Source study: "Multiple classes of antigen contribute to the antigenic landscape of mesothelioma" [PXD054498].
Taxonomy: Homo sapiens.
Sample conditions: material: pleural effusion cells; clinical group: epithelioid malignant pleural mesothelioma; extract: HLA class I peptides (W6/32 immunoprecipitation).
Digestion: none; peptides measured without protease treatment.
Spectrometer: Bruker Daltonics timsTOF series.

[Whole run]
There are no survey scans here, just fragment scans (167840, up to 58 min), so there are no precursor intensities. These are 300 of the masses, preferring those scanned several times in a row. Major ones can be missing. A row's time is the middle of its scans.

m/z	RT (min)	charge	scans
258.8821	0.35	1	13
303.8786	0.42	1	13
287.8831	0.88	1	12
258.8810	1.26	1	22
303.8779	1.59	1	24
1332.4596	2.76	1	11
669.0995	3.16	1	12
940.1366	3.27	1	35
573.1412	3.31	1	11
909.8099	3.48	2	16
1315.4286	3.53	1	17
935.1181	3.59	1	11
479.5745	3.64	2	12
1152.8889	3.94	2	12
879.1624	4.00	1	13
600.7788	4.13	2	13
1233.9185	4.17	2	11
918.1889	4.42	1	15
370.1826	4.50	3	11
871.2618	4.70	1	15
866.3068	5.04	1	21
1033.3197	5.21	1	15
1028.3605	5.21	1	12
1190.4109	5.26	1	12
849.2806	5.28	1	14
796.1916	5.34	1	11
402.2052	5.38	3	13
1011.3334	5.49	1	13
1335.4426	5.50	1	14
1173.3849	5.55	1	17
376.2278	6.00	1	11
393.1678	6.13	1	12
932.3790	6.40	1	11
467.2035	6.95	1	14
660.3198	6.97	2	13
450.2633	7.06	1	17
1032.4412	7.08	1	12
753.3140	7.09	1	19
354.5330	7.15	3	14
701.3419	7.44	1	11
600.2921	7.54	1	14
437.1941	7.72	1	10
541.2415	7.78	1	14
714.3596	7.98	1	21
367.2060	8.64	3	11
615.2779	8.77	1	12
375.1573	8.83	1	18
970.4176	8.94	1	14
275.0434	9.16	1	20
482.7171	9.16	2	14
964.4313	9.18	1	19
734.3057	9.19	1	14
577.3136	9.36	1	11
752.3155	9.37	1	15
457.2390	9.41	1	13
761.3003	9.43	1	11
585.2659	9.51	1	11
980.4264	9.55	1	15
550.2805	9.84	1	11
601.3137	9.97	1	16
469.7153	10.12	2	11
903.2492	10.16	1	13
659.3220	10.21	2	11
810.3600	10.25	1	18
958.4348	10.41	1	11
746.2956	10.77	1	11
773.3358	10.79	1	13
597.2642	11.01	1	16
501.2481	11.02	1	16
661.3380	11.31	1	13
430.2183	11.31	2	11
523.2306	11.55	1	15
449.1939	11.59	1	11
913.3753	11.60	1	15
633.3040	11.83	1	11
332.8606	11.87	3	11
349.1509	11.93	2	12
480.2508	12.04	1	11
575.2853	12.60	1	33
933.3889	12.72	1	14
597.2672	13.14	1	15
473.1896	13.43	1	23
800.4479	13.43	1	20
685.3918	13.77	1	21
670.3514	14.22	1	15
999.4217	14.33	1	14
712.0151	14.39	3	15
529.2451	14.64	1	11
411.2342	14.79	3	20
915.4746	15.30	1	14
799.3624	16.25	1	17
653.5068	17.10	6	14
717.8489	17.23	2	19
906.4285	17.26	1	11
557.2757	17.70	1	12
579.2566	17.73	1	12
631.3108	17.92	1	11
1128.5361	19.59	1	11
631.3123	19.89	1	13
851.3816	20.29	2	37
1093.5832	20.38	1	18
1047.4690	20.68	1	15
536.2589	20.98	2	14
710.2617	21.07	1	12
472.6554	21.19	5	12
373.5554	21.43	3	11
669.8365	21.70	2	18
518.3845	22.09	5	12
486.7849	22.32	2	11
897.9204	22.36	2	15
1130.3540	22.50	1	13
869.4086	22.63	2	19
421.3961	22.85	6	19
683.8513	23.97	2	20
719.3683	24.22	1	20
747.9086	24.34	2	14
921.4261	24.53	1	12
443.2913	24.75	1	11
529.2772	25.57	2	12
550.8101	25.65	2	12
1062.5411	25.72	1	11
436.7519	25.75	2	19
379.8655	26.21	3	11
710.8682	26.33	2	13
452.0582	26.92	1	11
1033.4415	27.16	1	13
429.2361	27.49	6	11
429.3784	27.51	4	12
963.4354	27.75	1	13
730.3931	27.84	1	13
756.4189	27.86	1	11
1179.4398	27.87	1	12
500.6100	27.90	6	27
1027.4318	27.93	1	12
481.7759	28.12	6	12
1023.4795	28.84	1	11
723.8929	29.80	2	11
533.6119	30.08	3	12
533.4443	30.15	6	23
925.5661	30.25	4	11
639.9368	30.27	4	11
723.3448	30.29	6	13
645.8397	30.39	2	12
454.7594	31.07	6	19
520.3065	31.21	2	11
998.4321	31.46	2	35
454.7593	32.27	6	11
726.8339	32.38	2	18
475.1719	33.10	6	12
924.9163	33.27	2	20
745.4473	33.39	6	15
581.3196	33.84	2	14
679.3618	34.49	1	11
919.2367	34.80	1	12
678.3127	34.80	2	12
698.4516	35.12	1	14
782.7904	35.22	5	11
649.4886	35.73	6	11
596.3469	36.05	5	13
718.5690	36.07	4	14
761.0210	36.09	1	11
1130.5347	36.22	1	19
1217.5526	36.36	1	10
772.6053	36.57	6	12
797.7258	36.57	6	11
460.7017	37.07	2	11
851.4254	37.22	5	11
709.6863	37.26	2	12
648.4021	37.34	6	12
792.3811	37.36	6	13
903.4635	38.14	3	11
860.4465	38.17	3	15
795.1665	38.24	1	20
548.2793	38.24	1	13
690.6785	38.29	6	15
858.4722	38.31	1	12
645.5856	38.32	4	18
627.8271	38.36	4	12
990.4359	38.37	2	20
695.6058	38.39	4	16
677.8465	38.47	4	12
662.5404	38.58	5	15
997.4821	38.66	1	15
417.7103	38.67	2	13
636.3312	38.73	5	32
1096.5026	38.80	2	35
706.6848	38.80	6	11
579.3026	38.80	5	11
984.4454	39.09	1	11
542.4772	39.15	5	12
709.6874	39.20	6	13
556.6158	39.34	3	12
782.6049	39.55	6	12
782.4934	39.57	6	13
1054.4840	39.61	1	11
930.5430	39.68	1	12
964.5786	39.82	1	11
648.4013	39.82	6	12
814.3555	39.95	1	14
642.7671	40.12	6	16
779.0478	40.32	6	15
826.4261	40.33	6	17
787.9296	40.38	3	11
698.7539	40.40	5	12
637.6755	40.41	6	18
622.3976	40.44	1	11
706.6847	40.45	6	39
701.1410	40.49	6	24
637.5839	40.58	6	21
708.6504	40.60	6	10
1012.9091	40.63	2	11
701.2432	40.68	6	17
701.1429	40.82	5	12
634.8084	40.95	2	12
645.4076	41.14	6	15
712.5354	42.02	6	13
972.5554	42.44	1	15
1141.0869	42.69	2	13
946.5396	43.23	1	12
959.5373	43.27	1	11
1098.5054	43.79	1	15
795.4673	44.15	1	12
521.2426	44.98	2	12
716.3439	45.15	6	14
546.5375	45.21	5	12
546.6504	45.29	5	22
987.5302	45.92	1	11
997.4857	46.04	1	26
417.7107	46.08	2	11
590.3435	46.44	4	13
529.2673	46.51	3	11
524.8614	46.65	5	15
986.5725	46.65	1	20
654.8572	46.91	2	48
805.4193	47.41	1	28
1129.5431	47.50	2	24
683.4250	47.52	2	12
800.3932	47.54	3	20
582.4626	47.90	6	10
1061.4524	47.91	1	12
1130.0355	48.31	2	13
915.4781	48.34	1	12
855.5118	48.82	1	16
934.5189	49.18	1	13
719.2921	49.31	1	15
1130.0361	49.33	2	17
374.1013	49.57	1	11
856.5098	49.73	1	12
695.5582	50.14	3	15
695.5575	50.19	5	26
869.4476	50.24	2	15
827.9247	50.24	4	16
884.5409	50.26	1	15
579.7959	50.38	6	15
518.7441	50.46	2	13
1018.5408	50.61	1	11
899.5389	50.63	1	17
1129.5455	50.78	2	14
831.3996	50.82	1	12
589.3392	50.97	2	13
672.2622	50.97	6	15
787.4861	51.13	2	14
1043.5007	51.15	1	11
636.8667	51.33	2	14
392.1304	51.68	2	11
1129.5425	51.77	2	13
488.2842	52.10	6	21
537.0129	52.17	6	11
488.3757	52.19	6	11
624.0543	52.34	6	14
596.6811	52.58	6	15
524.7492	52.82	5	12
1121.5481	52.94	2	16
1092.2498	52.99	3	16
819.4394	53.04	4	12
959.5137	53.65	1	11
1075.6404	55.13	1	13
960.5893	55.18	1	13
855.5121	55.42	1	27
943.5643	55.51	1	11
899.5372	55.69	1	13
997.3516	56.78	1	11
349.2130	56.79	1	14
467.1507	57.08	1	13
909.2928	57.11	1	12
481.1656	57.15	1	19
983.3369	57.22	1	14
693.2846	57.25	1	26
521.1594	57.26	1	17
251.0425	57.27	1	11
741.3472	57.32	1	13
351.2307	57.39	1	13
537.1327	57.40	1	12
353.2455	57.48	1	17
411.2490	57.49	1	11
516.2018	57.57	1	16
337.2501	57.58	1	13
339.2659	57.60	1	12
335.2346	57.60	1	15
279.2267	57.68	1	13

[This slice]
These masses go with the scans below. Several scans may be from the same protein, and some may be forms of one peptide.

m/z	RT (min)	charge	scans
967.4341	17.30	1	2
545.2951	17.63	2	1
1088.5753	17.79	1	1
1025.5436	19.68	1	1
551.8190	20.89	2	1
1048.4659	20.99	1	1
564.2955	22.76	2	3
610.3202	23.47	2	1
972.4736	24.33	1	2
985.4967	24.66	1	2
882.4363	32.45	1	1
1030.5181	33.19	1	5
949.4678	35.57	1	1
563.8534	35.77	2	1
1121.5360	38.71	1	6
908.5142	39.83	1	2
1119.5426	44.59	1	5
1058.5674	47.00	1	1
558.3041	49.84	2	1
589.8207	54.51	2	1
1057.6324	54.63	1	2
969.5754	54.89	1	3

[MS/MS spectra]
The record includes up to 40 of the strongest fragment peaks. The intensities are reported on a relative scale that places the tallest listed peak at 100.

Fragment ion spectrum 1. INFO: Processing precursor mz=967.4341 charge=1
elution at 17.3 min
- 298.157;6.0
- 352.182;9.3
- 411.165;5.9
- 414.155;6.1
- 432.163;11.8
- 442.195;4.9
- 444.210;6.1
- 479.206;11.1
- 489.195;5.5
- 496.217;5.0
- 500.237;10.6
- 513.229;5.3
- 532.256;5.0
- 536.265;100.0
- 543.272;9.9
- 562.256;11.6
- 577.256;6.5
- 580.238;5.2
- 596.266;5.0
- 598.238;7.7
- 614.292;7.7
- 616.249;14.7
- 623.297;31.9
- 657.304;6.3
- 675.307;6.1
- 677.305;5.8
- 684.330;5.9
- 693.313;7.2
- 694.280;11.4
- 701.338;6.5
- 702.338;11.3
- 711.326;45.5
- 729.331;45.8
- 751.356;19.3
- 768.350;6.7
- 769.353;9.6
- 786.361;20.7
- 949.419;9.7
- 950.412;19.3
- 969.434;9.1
Possible identities:
1) SEQSPSIGY	99%
Peaks accounted for: y3 at 352.182 | y5 at 536.265 | y6 at 623.297 | y7 at 751.356 | b4 at 432.163 | b6 at 616.249 | b7 at 729.331 | b8 at 786.361 | b4-H2O at 414.155 | b6-H2O at 598.238 | b7-H2O at 711.326 | b8-H2O at 768.350 | a7 at 701.338 | parent-H2O at 949.419

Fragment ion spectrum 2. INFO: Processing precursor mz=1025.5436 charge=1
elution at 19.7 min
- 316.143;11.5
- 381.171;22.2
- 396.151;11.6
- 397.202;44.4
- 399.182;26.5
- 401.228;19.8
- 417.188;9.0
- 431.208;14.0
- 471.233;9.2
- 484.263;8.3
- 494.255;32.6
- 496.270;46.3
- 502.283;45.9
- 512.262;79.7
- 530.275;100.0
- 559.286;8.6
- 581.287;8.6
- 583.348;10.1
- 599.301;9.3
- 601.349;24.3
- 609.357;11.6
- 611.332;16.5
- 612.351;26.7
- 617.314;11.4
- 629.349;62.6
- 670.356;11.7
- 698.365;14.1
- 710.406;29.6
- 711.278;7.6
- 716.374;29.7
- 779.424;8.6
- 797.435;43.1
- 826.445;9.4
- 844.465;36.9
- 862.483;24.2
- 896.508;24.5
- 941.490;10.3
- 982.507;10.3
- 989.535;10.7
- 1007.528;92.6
Possible identities:
1) EVSTLVSKY	99%
Peaks accounted for: y3 at 397.202 | y4 at 496.270 | y5 at 609.357 | y6 at 710.406 | y7 at 797.435 | y8 at 896.508 | b3 at 316.143 | b4 at 417.188 | b5 at 530.275 | b6 at 629.349 | b7 at 716.374 | b8 at 844.465 | y7-H2O at 779.424 | b4-H2O at 399.182 | b5-H2O at 512.262 | b6-H2O at 611.332 | b7-H2O at 698.365 | b8-H2O at 826.445 | a5 at 502.283 | a6 at 601.349 | parent-H2O at 1007.528 | internal VSTL at 401.228

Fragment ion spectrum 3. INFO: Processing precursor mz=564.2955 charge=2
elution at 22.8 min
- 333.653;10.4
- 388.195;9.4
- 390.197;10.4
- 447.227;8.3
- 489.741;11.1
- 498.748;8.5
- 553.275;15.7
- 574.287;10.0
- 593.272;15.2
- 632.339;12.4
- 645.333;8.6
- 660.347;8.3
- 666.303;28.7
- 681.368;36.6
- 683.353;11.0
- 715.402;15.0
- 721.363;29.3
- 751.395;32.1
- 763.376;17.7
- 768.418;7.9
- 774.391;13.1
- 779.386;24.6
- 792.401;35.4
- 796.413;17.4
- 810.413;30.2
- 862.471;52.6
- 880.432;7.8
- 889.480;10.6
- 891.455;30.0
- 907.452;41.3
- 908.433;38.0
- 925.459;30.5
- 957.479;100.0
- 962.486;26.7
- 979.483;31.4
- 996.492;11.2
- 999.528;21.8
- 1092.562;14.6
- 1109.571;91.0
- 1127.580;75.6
Possible identities:
1) AVFEKGMKAF	99%
Peaks accounted for: y5 at 553.275 | y6 at 681.368 | y7 at 810.413 | y8 at 957.479 | b4 at 447.227 | b6 at 632.339 | b7 at 763.376 | b8 at 891.455 | y7-H2O at 792.401 | parent at 1127.580 | internal GMKA at 388.195
Probable second peptide in the scan: QHFRNLEAL [z=2] - y6 at 715.402 | b6 at 796.413 | y7 at 862.471 | b7 at 925.459 | b8 at 996.492 | y8 at 999.528

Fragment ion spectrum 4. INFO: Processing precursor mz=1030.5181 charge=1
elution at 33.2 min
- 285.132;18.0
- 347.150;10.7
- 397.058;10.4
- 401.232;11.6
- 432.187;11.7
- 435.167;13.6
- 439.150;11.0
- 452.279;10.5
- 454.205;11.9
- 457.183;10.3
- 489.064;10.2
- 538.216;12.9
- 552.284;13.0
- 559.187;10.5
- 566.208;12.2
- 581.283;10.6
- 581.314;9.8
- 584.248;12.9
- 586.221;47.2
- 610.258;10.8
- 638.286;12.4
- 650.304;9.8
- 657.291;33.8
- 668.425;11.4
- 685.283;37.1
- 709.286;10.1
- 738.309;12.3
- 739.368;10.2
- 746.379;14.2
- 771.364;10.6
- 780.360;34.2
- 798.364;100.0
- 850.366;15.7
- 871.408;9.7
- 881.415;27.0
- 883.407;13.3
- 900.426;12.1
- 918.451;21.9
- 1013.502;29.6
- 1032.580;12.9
Possible identities:
1) FHEGDVITL	99%
Peaks accounted for: y7 at 746.379 | b2 at 285.132 | b5 at 586.221 | b6 at 685.283 | b7 at 798.364 | b7-H2O at 780.360 | b8-H2O at 881.415 | a6 at 657.291 | internal HEGD at 439.150

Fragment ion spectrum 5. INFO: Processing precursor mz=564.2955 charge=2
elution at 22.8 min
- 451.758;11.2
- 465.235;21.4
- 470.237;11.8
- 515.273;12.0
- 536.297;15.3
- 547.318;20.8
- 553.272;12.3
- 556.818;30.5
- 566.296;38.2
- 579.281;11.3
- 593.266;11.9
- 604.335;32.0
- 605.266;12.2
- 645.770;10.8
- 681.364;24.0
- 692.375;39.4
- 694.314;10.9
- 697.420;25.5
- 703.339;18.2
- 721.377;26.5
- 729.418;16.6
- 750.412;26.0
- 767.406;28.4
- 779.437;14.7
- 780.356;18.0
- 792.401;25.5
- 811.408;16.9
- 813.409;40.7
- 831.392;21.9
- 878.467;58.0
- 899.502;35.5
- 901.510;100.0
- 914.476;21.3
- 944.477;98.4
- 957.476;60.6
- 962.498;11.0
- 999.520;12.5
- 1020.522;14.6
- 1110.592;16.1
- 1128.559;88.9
Same precursor as scan 3 and at about the same time. The peaks in common include scan 3's y5, y6 and y8.
Possible identities:
1) AVFEKGMKAF	90%
Peaks accounted for: y5 at 553.272 | y6 at 681.364 | y8 at 957.476 | b9 at 962.498 | y7-H2O at 792.401 | y8-H2O++ at 470.237 | b9-H2O at 944.477

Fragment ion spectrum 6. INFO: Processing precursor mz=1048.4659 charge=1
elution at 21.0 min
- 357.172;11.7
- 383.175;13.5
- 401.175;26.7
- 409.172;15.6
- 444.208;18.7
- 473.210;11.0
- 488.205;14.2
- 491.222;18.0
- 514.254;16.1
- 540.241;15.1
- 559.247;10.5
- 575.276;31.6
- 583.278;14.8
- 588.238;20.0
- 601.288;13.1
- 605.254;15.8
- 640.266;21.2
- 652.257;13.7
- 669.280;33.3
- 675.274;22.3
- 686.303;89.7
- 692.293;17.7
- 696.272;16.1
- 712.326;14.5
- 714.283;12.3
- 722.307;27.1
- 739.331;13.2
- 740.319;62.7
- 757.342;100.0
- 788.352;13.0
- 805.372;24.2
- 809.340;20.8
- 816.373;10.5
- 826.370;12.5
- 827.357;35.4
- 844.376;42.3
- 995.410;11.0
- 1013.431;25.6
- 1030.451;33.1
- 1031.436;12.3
Possible identities:
1) DQISNQASW	99%
Peaks accounted for: y4 at 491.222 | y5 at 605.254 | y6 at 692.293 | y7 at 805.372 | b3 at 357.172 | b4 at 444.208 | b6 at 686.303 | b7 at 757.342 | b8 at 844.376 | y4-H2O at 473.210 | y5-NH3 at 588.238 | y6-NH3 at 675.274 | y7-NH3 at 788.352 | b5-H2O at 540.241 | b6-NH3 at 669.280 | b7-H2O at 739.331 | b7-NH3 at 740.319 | b8-H2O at 826.370 | b8-NH3 at 827.357 | a8 at 816.373 | parent-H2O at 1030.451 | parent-NH3 at 1031.436 | internal SNQA at 401.175

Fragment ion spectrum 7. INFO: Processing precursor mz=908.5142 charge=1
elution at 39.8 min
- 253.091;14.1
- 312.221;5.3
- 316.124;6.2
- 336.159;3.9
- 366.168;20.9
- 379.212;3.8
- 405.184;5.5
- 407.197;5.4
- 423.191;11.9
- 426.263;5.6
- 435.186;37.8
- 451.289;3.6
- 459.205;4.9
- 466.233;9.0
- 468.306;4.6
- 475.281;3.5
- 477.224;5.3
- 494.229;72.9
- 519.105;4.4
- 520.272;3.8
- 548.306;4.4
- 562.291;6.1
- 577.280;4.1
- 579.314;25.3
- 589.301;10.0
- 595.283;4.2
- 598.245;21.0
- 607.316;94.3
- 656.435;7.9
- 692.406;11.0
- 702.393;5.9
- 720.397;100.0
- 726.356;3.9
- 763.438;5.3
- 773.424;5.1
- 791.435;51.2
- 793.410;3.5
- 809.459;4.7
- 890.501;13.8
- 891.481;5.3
Possible identities:
1) DHIGALLAV	99%
Peaks accounted for: y7 at 656.435 | b2 at 253.091 | b3 at 366.168 | b4 at 423.191 | b5 at 494.229 | b6 at 607.316 | b7 at 720.397 | b8 at 791.435 | b4-H2O at 405.184 | b6-H2O at 589.301 | b7-H2O at 702.393 | b8-H2O at 773.424 | a5 at 466.233 | a6 at 579.314 | a7 at 692.406 | a8 at 763.438 | parent-H2O at 890.501 | parent-NH3 at 891.481

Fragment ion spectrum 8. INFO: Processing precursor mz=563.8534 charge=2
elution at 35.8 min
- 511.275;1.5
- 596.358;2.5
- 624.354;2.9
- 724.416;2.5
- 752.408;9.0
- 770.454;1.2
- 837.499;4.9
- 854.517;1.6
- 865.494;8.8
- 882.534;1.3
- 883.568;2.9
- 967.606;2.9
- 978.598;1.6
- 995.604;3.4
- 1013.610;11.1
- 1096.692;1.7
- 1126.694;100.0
Possible identities: not identified

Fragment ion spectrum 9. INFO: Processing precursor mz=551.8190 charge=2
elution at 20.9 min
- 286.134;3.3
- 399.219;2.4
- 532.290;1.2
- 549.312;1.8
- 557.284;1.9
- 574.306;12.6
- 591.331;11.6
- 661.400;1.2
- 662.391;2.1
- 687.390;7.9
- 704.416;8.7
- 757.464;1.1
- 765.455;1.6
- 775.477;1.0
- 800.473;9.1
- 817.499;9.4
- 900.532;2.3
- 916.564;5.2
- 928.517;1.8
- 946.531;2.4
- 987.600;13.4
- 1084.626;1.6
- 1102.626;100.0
Possible identities:
1) DAVIIPRYR	99%
Peaks accounted for: y4 at 591.331 | y5 at 704.416 | y6 at 817.499 | y7 at 916.564 | y8 at 987.600 | b3 at 286.134 | b4 at 399.219 | b7 at 765.455 | b8 at 928.517 | y4-NH3 at 574.306 | y5-NH3 at 687.390 | y6-NH3 at 800.473 | a8 at 900.532 | parent at 1102.626

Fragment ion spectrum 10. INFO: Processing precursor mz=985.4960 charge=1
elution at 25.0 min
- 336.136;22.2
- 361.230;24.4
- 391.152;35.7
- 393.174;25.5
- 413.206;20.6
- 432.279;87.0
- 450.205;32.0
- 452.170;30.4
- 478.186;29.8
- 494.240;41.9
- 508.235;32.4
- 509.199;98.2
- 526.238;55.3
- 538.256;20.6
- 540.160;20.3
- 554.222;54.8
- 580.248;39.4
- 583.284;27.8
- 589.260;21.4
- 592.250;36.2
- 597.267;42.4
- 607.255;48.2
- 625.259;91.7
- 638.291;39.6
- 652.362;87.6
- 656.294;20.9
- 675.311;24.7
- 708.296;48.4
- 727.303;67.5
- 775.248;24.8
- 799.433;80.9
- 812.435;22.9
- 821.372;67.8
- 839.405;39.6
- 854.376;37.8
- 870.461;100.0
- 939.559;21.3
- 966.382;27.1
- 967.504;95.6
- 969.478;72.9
Possible identities:
1) DAFGYATLK	99%
Peaks accounted for: y4 at 432.279 | y6 at 652.362 | y7 at 799.433 | y8 at 870.461 | b5 at 554.222 | b6 at 625.259 | b6-H2O at 607.255 | b7-H2O at 708.296 | b8-H2O at 821.372 | a6 at 597.267 | internal GYAT at 393.174

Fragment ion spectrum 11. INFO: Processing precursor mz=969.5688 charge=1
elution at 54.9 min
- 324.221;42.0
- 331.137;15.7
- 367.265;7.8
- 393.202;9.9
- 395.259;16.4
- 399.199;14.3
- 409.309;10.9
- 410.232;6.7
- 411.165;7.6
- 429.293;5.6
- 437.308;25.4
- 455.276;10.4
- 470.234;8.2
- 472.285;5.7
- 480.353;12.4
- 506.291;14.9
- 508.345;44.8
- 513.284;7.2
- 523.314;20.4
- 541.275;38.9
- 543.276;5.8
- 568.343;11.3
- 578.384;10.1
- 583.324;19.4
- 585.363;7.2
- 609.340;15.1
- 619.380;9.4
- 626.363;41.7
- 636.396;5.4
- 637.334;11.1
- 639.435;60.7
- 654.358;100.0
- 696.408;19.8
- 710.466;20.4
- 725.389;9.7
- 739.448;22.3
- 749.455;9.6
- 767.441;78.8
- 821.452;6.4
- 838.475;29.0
Possible identities:
1) MQAPLLIAL	99%
Peaks accounted for: y4 at 429.293 | y6 at 639.435 | y7 at 710.466 | b3 at 331.137 | b5 at 541.275 | b6 at 654.358 | b7 at 767.441 | b8 at 838.475 | b4-NH3 at 411.165 | b6-NH3 at 637.334 | b8-NH3 at 821.452 | a5 at 513.284 | a6 at 626.363 | a7 at 739.448 | internal PLL at 324.221 | internal APLL at 395.259 | internal QAPL at 410.232 | internal PLLI at 437.308 | internal PLLIA at 508.345

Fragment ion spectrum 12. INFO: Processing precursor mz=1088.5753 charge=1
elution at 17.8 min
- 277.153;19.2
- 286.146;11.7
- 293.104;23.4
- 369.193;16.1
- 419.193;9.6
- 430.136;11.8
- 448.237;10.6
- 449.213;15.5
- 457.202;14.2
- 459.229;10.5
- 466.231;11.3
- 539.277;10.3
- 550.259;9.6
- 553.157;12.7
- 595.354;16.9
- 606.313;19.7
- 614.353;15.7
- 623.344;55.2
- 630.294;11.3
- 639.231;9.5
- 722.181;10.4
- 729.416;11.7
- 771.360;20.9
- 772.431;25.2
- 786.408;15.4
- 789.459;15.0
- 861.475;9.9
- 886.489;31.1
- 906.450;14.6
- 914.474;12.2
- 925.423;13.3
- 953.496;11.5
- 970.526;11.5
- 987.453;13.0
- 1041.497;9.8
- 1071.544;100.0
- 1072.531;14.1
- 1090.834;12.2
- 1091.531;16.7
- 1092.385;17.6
Possible identities:
1) NANPLIYQR	99%
Peaks accounted for: y3 at 466.231 | y6 at 789.459 | b6 at 623.344 | b7 at 786.408 | b8 at 914.474 | y6-NH3 at 772.431 | y7-NH3 at 886.489 | b6-NH3 at 606.313 | a6 at 595.354 | parent-NH3 at 1071.544 | internal IY at 277.153 | parent-NH3 iso1 at 1072.531

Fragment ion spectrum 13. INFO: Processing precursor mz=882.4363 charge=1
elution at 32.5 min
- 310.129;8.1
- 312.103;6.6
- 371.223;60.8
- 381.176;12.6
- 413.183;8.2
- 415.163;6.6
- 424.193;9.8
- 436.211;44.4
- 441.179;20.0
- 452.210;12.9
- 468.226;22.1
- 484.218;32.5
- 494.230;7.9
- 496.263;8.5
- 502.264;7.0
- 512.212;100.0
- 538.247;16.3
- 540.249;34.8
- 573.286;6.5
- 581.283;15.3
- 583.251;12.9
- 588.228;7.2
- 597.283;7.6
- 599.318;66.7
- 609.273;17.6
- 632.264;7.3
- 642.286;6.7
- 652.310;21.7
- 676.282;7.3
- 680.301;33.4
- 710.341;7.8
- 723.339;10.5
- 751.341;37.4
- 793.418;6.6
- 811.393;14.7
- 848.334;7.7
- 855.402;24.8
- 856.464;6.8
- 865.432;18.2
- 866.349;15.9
Possible identities:
1) APDPMPAAL	99%
Peaks accounted for: y4 at 371.223 | y5 at 502.264 | y6 at 599.318 | y8 at 811.393 | b4 at 381.176 | b5 at 512.212 | b6 at 609.273 | b7 at 680.301 | b8 at 751.341 | a5 at 484.218 | a7 at 652.310 | a8 at 723.339 | internal PDPM at 441.179 | internal PMPAA at 468.226

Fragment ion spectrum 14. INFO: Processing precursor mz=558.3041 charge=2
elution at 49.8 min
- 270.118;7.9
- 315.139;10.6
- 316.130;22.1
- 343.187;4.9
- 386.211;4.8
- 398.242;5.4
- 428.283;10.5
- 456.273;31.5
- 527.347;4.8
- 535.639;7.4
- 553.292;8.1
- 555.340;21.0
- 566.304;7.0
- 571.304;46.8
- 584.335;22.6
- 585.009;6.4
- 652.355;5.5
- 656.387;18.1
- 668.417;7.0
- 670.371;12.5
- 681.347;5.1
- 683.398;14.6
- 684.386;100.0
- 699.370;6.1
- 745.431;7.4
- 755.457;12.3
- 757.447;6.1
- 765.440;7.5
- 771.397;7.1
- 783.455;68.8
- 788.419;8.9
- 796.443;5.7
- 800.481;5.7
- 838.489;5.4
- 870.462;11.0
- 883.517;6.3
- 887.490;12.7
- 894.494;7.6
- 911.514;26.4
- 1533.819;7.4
Possible identities:
1) DLVKDIVQW	99%
Peaks accounted for: y6 at 788.419 | y7 at 887.490 | b4 at 456.273 | b5 at 571.304 | b6 at 684.386 | b7 at 783.455 | b8 at 911.514 | y2-H2O at 315.139 | y2-NH3 at 316.130 | y6-NH3 at 771.397 | y7-NH3 at 870.462 | b5-H2O at 553.292 | b7-H2O at 765.440 | b8-NH3 at 894.494 | a4 at 428.283 | a6 at 656.387 | a7 at 755.457 | a8 at 883.517

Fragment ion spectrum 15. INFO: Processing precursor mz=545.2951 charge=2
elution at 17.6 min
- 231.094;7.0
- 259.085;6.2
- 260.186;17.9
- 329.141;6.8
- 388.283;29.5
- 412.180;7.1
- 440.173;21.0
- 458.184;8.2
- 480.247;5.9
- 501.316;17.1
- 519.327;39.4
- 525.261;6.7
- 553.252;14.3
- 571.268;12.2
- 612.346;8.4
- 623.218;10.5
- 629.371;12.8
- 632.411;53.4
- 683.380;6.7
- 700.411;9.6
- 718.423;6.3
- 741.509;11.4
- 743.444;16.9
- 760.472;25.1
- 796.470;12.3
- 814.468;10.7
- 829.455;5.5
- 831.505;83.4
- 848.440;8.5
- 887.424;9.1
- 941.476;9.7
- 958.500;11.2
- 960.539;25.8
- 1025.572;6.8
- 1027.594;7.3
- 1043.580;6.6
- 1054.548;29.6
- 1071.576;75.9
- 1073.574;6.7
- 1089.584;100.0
Possible identities:
1) EEAQIMKKL	99%
Peaks accounted for: y3 at 388.283 | y4 at 519.327 | y5 at 632.411 | y6 at 760.472 | y7 at 831.505 | y8 at 960.539 | b2 at 259.085 | b4 at 458.184 | b5 at 571.268 | b8 at 958.500 | y4-H2O at 501.316 | y6-NH3 at 743.444 | y7-NH3 at 814.468 | b4-H2O at 440.173 | b5-H2O at 553.252 | b8-NH3 at 941.476 | a2 at 231.094 | parent at 1089.584 | internal EAQ at 329.141

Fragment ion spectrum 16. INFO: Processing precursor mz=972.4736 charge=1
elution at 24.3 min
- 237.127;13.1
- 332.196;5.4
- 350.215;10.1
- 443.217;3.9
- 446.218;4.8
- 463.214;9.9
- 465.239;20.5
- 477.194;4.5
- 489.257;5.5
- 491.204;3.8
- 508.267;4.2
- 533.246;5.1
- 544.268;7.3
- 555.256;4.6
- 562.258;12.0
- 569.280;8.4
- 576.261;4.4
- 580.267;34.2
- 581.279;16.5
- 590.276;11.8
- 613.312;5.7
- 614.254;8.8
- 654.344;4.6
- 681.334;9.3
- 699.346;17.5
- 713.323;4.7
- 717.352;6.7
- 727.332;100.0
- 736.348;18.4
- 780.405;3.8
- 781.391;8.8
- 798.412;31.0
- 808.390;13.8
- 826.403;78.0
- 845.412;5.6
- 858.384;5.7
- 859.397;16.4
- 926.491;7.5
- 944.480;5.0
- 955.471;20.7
Possible identities:
1) HVIDDFVQ	95%
Peaks accounted for: y6 at 736.348 | b2 at 237.127 | b3 at 350.215 | b4 at 465.239 | b5 at 580.267 | b6 at 727.332 | b7 at 826.403 | y4-NH3 at 491.204 | b5-H2O at 562.258 | b7-H2O at 808.390 | a6 at 699.346 | a7 at 798.412 | internal DDFV at 477.194 | b5 iso1 at 581.279

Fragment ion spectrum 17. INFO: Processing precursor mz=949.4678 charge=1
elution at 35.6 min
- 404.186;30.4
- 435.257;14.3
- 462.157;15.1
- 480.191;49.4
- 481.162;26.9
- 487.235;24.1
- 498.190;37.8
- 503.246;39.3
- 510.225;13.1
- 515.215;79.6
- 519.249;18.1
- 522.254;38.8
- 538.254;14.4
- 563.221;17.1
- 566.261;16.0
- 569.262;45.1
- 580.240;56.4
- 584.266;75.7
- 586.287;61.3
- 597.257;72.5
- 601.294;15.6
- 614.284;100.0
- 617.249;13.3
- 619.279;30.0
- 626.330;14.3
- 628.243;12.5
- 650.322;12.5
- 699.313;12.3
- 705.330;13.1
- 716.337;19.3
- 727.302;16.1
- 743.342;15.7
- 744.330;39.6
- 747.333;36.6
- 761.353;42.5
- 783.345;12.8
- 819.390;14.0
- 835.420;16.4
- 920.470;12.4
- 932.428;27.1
Possible identities:
1) NDERVFVA	90%
Peaks accounted for: y4 at 435.257 | y7 at 835.420 | b4 at 515.215 | b5 at 614.284 | b6 at 761.353 | b4-NH3 at 498.190 | b5-NH3 at 597.257 | b6-H2O at 743.342 | b6-NH3 at 744.330 | a5 at 586.287 | parent-NH3 at 932.428

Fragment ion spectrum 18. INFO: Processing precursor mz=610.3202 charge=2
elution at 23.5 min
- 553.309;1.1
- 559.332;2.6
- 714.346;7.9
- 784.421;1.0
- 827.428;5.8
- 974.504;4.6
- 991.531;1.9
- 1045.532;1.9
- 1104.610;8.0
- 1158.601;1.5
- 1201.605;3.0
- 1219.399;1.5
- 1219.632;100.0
Possible identities:
1) DIFLGDRVER	90%
Peaks accounted for: y4 at 559.332 | y8 at 991.531 | y9 at 1104.610 | b9 at 1045.532 | y6-NH3 at 714.346 | y7-NH3 at 827.428 | y8-NH3 at 974.504 | parent at 1219.632

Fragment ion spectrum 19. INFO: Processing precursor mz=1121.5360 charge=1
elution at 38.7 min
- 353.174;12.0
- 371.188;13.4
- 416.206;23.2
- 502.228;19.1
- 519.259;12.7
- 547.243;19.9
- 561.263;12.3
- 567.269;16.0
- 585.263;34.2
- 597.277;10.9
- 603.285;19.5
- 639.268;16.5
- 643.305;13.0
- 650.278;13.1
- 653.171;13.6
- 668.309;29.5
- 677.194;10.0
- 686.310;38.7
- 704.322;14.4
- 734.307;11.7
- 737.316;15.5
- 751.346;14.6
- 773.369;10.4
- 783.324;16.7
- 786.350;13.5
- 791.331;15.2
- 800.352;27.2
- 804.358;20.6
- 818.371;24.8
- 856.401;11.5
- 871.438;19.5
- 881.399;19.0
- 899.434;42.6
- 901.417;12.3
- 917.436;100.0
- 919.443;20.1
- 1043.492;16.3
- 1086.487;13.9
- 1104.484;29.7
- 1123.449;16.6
Possible identities:
1) EQIMTTNVW	90%
Peaks accounted for: y4 at 519.259 | y6 at 751.346 | b3 at 371.188 | b4 at 502.228 | b5 at 603.285 | b6 at 704.322 | b7 at 818.371 | b8 at 917.436 | y6-NH3 at 734.307 | b5-H2O at 585.263 | b6-H2O at 686.310 | b7-H2O at 800.352 | b8-H2O at 899.434 | parent-NH3 at 1104.484

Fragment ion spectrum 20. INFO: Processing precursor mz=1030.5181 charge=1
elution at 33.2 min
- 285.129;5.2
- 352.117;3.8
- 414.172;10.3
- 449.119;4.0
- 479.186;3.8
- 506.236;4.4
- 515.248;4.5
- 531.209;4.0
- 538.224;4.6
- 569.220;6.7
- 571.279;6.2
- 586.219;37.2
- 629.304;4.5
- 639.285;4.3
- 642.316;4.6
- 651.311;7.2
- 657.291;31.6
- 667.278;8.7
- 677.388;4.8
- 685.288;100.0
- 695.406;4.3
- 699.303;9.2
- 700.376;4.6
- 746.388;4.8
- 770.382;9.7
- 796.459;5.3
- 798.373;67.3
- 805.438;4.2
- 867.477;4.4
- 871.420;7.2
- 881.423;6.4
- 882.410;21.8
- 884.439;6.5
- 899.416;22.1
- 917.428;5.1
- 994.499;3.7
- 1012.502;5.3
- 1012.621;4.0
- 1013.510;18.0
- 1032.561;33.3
The same precursor as scan 4 and at about the same time. The peaks in common include scan 4's b2, b5, b6, b7 and y7.
Possible identities:
1) FHEGDVITL	99%
Peaks accounted for: y7 at 746.388 | b2 at 285.129 | b3 at 414.172 | b5 at 586.219 | b6 at 685.288 | b7 at 798.373 | b8 at 899.416 | b6-H2O at 667.278 | a6 at 657.291 | a7 at 770.382 | a8 at 871.420 | parent-H2O at 1012.502

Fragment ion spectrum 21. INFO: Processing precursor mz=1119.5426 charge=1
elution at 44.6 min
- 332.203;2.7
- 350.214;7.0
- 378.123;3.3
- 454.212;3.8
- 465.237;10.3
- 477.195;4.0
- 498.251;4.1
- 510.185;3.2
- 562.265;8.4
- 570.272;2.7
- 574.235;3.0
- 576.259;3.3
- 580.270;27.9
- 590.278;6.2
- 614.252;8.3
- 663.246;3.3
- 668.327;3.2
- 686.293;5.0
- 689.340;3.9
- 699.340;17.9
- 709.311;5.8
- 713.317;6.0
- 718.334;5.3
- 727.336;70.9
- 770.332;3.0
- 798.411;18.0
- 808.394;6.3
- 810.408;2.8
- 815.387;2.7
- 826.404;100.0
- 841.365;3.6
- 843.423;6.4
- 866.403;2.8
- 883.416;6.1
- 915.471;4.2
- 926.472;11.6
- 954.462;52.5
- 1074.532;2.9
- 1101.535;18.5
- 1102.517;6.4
Against scan 16, this peptide measures about 147.07 Da heavier. Shared peaks include that scan's b3, b4, b5, b6 and b7. Shifted by that mass: that scan's y6 to 883.416 (y7 here).
Possible identities:
1) HVIDDFVQF	99%
Peaks accounted for: y6 at 770.332 | y7 at 883.416 | b3 at 350.214 | b4 at 465.237 | b5 at 580.270 | b6 at 727.336 | b7 at 826.404 | b8 at 954.462 | b5-H2O at 562.265 | b7-H2O at 808.394 | a6 at 699.340 | a7 at 798.411 | a8 at 926.472 | parent-H2O at 1101.535 | parent-NH3 at 1102.517 | internal DDF at 378.123 | internal DDFV at 477.195

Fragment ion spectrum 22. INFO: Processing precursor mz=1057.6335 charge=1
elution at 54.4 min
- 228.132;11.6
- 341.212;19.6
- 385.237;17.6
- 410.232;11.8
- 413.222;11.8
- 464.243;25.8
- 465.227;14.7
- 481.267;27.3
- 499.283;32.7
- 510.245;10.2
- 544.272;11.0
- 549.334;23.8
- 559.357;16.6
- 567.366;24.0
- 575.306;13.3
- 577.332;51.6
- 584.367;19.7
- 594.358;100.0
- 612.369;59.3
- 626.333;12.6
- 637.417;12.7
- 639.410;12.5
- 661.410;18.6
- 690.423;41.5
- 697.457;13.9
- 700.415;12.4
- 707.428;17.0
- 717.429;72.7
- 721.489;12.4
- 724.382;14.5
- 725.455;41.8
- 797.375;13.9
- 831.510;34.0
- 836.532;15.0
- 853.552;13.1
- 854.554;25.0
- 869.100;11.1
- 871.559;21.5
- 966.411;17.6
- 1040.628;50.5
Possible identities:
1) NLIGTILKW	99%
Peaks accounted for: y4 at 559.357 | y6 at 717.429 | b2 at 228.132 | b3 at 341.212 | b5 at 499.283 | b6 at 612.369 | b7 at 725.455 | b8 at 853.552 | y6-NH3 at 700.415 | b5-H2O at 481.267 | b6-H2O at 594.358 | b7-H2O at 707.428 | b8-NH3 at 836.532 | a6 at 584.367 | a7 at 697.457 | parent-NH3 at 1040.628 | internal LIGT at 385.237

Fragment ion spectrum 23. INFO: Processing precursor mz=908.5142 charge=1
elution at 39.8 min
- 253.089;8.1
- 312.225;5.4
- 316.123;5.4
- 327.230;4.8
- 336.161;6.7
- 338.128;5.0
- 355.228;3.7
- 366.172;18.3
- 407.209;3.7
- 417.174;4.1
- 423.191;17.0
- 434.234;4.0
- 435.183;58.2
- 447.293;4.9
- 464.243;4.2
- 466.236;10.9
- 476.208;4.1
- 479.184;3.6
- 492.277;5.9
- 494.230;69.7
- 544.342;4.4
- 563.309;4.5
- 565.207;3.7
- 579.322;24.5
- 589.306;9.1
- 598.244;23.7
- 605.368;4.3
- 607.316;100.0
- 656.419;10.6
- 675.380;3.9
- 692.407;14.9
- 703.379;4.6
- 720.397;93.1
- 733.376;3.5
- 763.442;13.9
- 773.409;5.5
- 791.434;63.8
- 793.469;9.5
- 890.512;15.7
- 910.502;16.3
The same precursor as scan 7 and at about the same time. Shared peaks include that scan's b2, b3, b4, b5, b6, b7, b8 and y7.
Possible identities:
1) DHIGALLAV	99%
Peaks accounted for: y7 at 656.419 | y8 at 793.469 | b2 at 253.089 | b3 at 366.172 | b4 at 423.191 | b5 at 494.230 | b6 at 607.316 | b7 at 720.397 | b8 at 791.434 | b5-H2O at 476.208 | b6-H2O at 589.306 | b8-H2O at 773.409 | a5 at 466.236 | a6 at 579.322 | a7 at 692.407 | a8 at 763.442 | parent-H2O at 890.512 | internal IGAL at 355.228

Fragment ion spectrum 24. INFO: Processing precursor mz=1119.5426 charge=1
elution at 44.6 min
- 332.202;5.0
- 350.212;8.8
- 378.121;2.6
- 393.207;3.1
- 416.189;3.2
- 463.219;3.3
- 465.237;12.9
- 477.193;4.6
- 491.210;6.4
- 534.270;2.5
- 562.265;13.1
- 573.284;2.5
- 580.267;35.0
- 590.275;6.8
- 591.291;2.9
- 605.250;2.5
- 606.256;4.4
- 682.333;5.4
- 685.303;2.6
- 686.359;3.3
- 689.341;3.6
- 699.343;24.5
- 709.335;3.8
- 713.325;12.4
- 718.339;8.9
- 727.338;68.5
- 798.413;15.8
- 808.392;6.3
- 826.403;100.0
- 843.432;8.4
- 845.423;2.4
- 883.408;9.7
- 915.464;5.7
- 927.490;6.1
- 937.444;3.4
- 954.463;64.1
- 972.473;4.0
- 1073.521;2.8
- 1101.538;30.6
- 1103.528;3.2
The same precursor as scan 21 and at about the same time. Recurring here: scan 21's b3, b4, b5, b6, b7, b8 and y7.
Possible identities:
1) HVIDDFVQF	99%
Peaks accounted for: y3 at 393.207 | y7 at 883.408 | b3 at 350.212 | b4 at 465.237 | b5 at 580.267 | b6 at 727.338 | b7 at 826.403 | b8 at 954.463 | b5-H2O at 562.265 | b6-H2O at 709.335 | b7-H2O at 808.392 | b8-NH3 at 937.444 | a6 at 699.343 | a7 at 798.413 | parent-H2O at 1101.538 | internal DDF at 378.121 | internal DDFV at 477.193 | internal IDDF at 491.210

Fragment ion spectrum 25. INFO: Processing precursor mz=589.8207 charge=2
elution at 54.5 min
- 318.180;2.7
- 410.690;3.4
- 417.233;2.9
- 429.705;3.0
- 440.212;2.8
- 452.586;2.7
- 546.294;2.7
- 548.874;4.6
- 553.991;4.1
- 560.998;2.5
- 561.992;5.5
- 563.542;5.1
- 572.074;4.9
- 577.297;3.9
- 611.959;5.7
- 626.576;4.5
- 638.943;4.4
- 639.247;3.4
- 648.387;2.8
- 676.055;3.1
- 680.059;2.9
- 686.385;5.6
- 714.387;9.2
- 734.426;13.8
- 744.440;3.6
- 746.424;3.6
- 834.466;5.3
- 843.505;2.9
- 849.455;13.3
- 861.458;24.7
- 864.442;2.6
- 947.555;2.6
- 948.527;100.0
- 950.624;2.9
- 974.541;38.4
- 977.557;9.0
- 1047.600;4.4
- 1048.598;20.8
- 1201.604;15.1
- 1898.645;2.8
Possible identities:
1) MVVDRLFLW	99%
Peaks accounted for: y2 at 318.180 | y5 at 734.426 | y6 at 849.455 | y7 at 948.527 | y8 at 1047.600 | b6 at 714.387 | b7 at 861.458 | b8 at 974.541

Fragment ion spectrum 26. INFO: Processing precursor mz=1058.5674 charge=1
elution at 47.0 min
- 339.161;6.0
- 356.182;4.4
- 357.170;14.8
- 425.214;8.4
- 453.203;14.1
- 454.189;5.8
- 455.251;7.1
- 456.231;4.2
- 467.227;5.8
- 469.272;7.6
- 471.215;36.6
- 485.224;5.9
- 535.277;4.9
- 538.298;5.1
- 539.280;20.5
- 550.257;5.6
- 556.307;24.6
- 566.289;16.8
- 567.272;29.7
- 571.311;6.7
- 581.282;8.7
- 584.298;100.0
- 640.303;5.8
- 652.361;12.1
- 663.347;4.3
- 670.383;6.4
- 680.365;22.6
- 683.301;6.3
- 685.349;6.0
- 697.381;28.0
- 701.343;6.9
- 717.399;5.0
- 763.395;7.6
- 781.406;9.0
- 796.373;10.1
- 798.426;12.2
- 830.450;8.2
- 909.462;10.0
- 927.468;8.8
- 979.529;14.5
Possible identities:
1) EVQNIITEL	99%
Peaks accounted for: y7 at 830.450 | b3 at 357.170 | b4 at 471.215 | b5 at 584.298 | b6 at 697.381 | b7 at 798.426 | b8 at 927.468 | b4-H2O at 453.203 | b4-NH3 at 454.189 | b5-H2O at 566.289 | b5-NH3 at 567.272 | b7-NH3 at 781.406 | b8-H2O at 909.462 | a5 at 556.307 | internal VQNI at 455.251 | internal QNII at 469.272

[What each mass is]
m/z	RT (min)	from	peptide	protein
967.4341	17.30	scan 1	SEQSPSIGY	DICER1
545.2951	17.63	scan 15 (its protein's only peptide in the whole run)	EEAQIMKKL	FYN (rests on one peptide)
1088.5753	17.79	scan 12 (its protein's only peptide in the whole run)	NANPLIYQR	CIAO2B (rests on one peptide)
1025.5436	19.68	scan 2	EVSTLVSKY	EXOC3
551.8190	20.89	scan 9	DAVIIPRYR	DICER1
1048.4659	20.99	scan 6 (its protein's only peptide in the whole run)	DQISNQASW	SESTD1 (rests on one peptide)
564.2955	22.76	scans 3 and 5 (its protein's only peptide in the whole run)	AVFEKGMKAF	DDX55 (rests on one peptide)
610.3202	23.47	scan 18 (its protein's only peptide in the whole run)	DIFLGDRVER	KDM2B (rests on one peptide)
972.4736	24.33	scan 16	HVIDDFVQ	DICER1
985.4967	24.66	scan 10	DAFGYATLK	RICTOR
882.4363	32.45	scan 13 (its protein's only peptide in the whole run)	APDPMPAAL	RAVER2 (rests on one peptide)
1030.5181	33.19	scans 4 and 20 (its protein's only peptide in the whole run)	FHEGDVITL	SH3GL1 (rests on one peptide)
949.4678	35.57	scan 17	NDERVFVA	-
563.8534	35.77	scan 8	unlabelled	-
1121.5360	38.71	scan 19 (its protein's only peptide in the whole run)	EQIMTTNVW	CHRNB4 (or a close relative) (rests on one peptide)
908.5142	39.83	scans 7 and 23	DHIGALLAV	EXOC3
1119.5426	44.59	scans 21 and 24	HVIDDFVQF	DICER1
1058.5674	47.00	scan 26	EVQNIITEL	RICTOR
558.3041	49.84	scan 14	DLVKDIVQW	RICTOR
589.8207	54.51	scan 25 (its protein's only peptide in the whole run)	MVVDRLFLW	CHRNB4 (or a close relative) (rests on one peptide)
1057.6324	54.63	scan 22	NLIGTILKW	RICTOR
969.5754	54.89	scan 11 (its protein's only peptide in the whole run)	MQAPLLIAL	GM2A (rests on one peptide)

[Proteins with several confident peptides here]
- Scans 1, 9, 16, 21 and 24: 4 peptides of Endoribonuclease Dicer (DICER1, Q9UPY3). These scans cover residues 929-937, 1277-1285 and 1767-1775 of its 1922 residues.
- Scans 2, 7 and 23: 2 peptides of Exocyst complex component 3 (EXOC3, O60645). These scans cover residues 677-685 and 691-699 of its 745 residues.
- Scans 10, 14, 22 and 26: 4 peptides of Rapamycin-insensitive companion of mTOR (RICTOR, Q6R327). These scans cover residues 549-557, 625-633, 897-905 and 1326-1334 of its 1708 residues.
- Scans 19 and 25: 2 peptides of Neuronal acetylcholine receptor subunit beta-4 (CHRNB4, P30926). These scans cover residues 72-80 and 456-464 of its 498 residues. Each could also come from a close relative.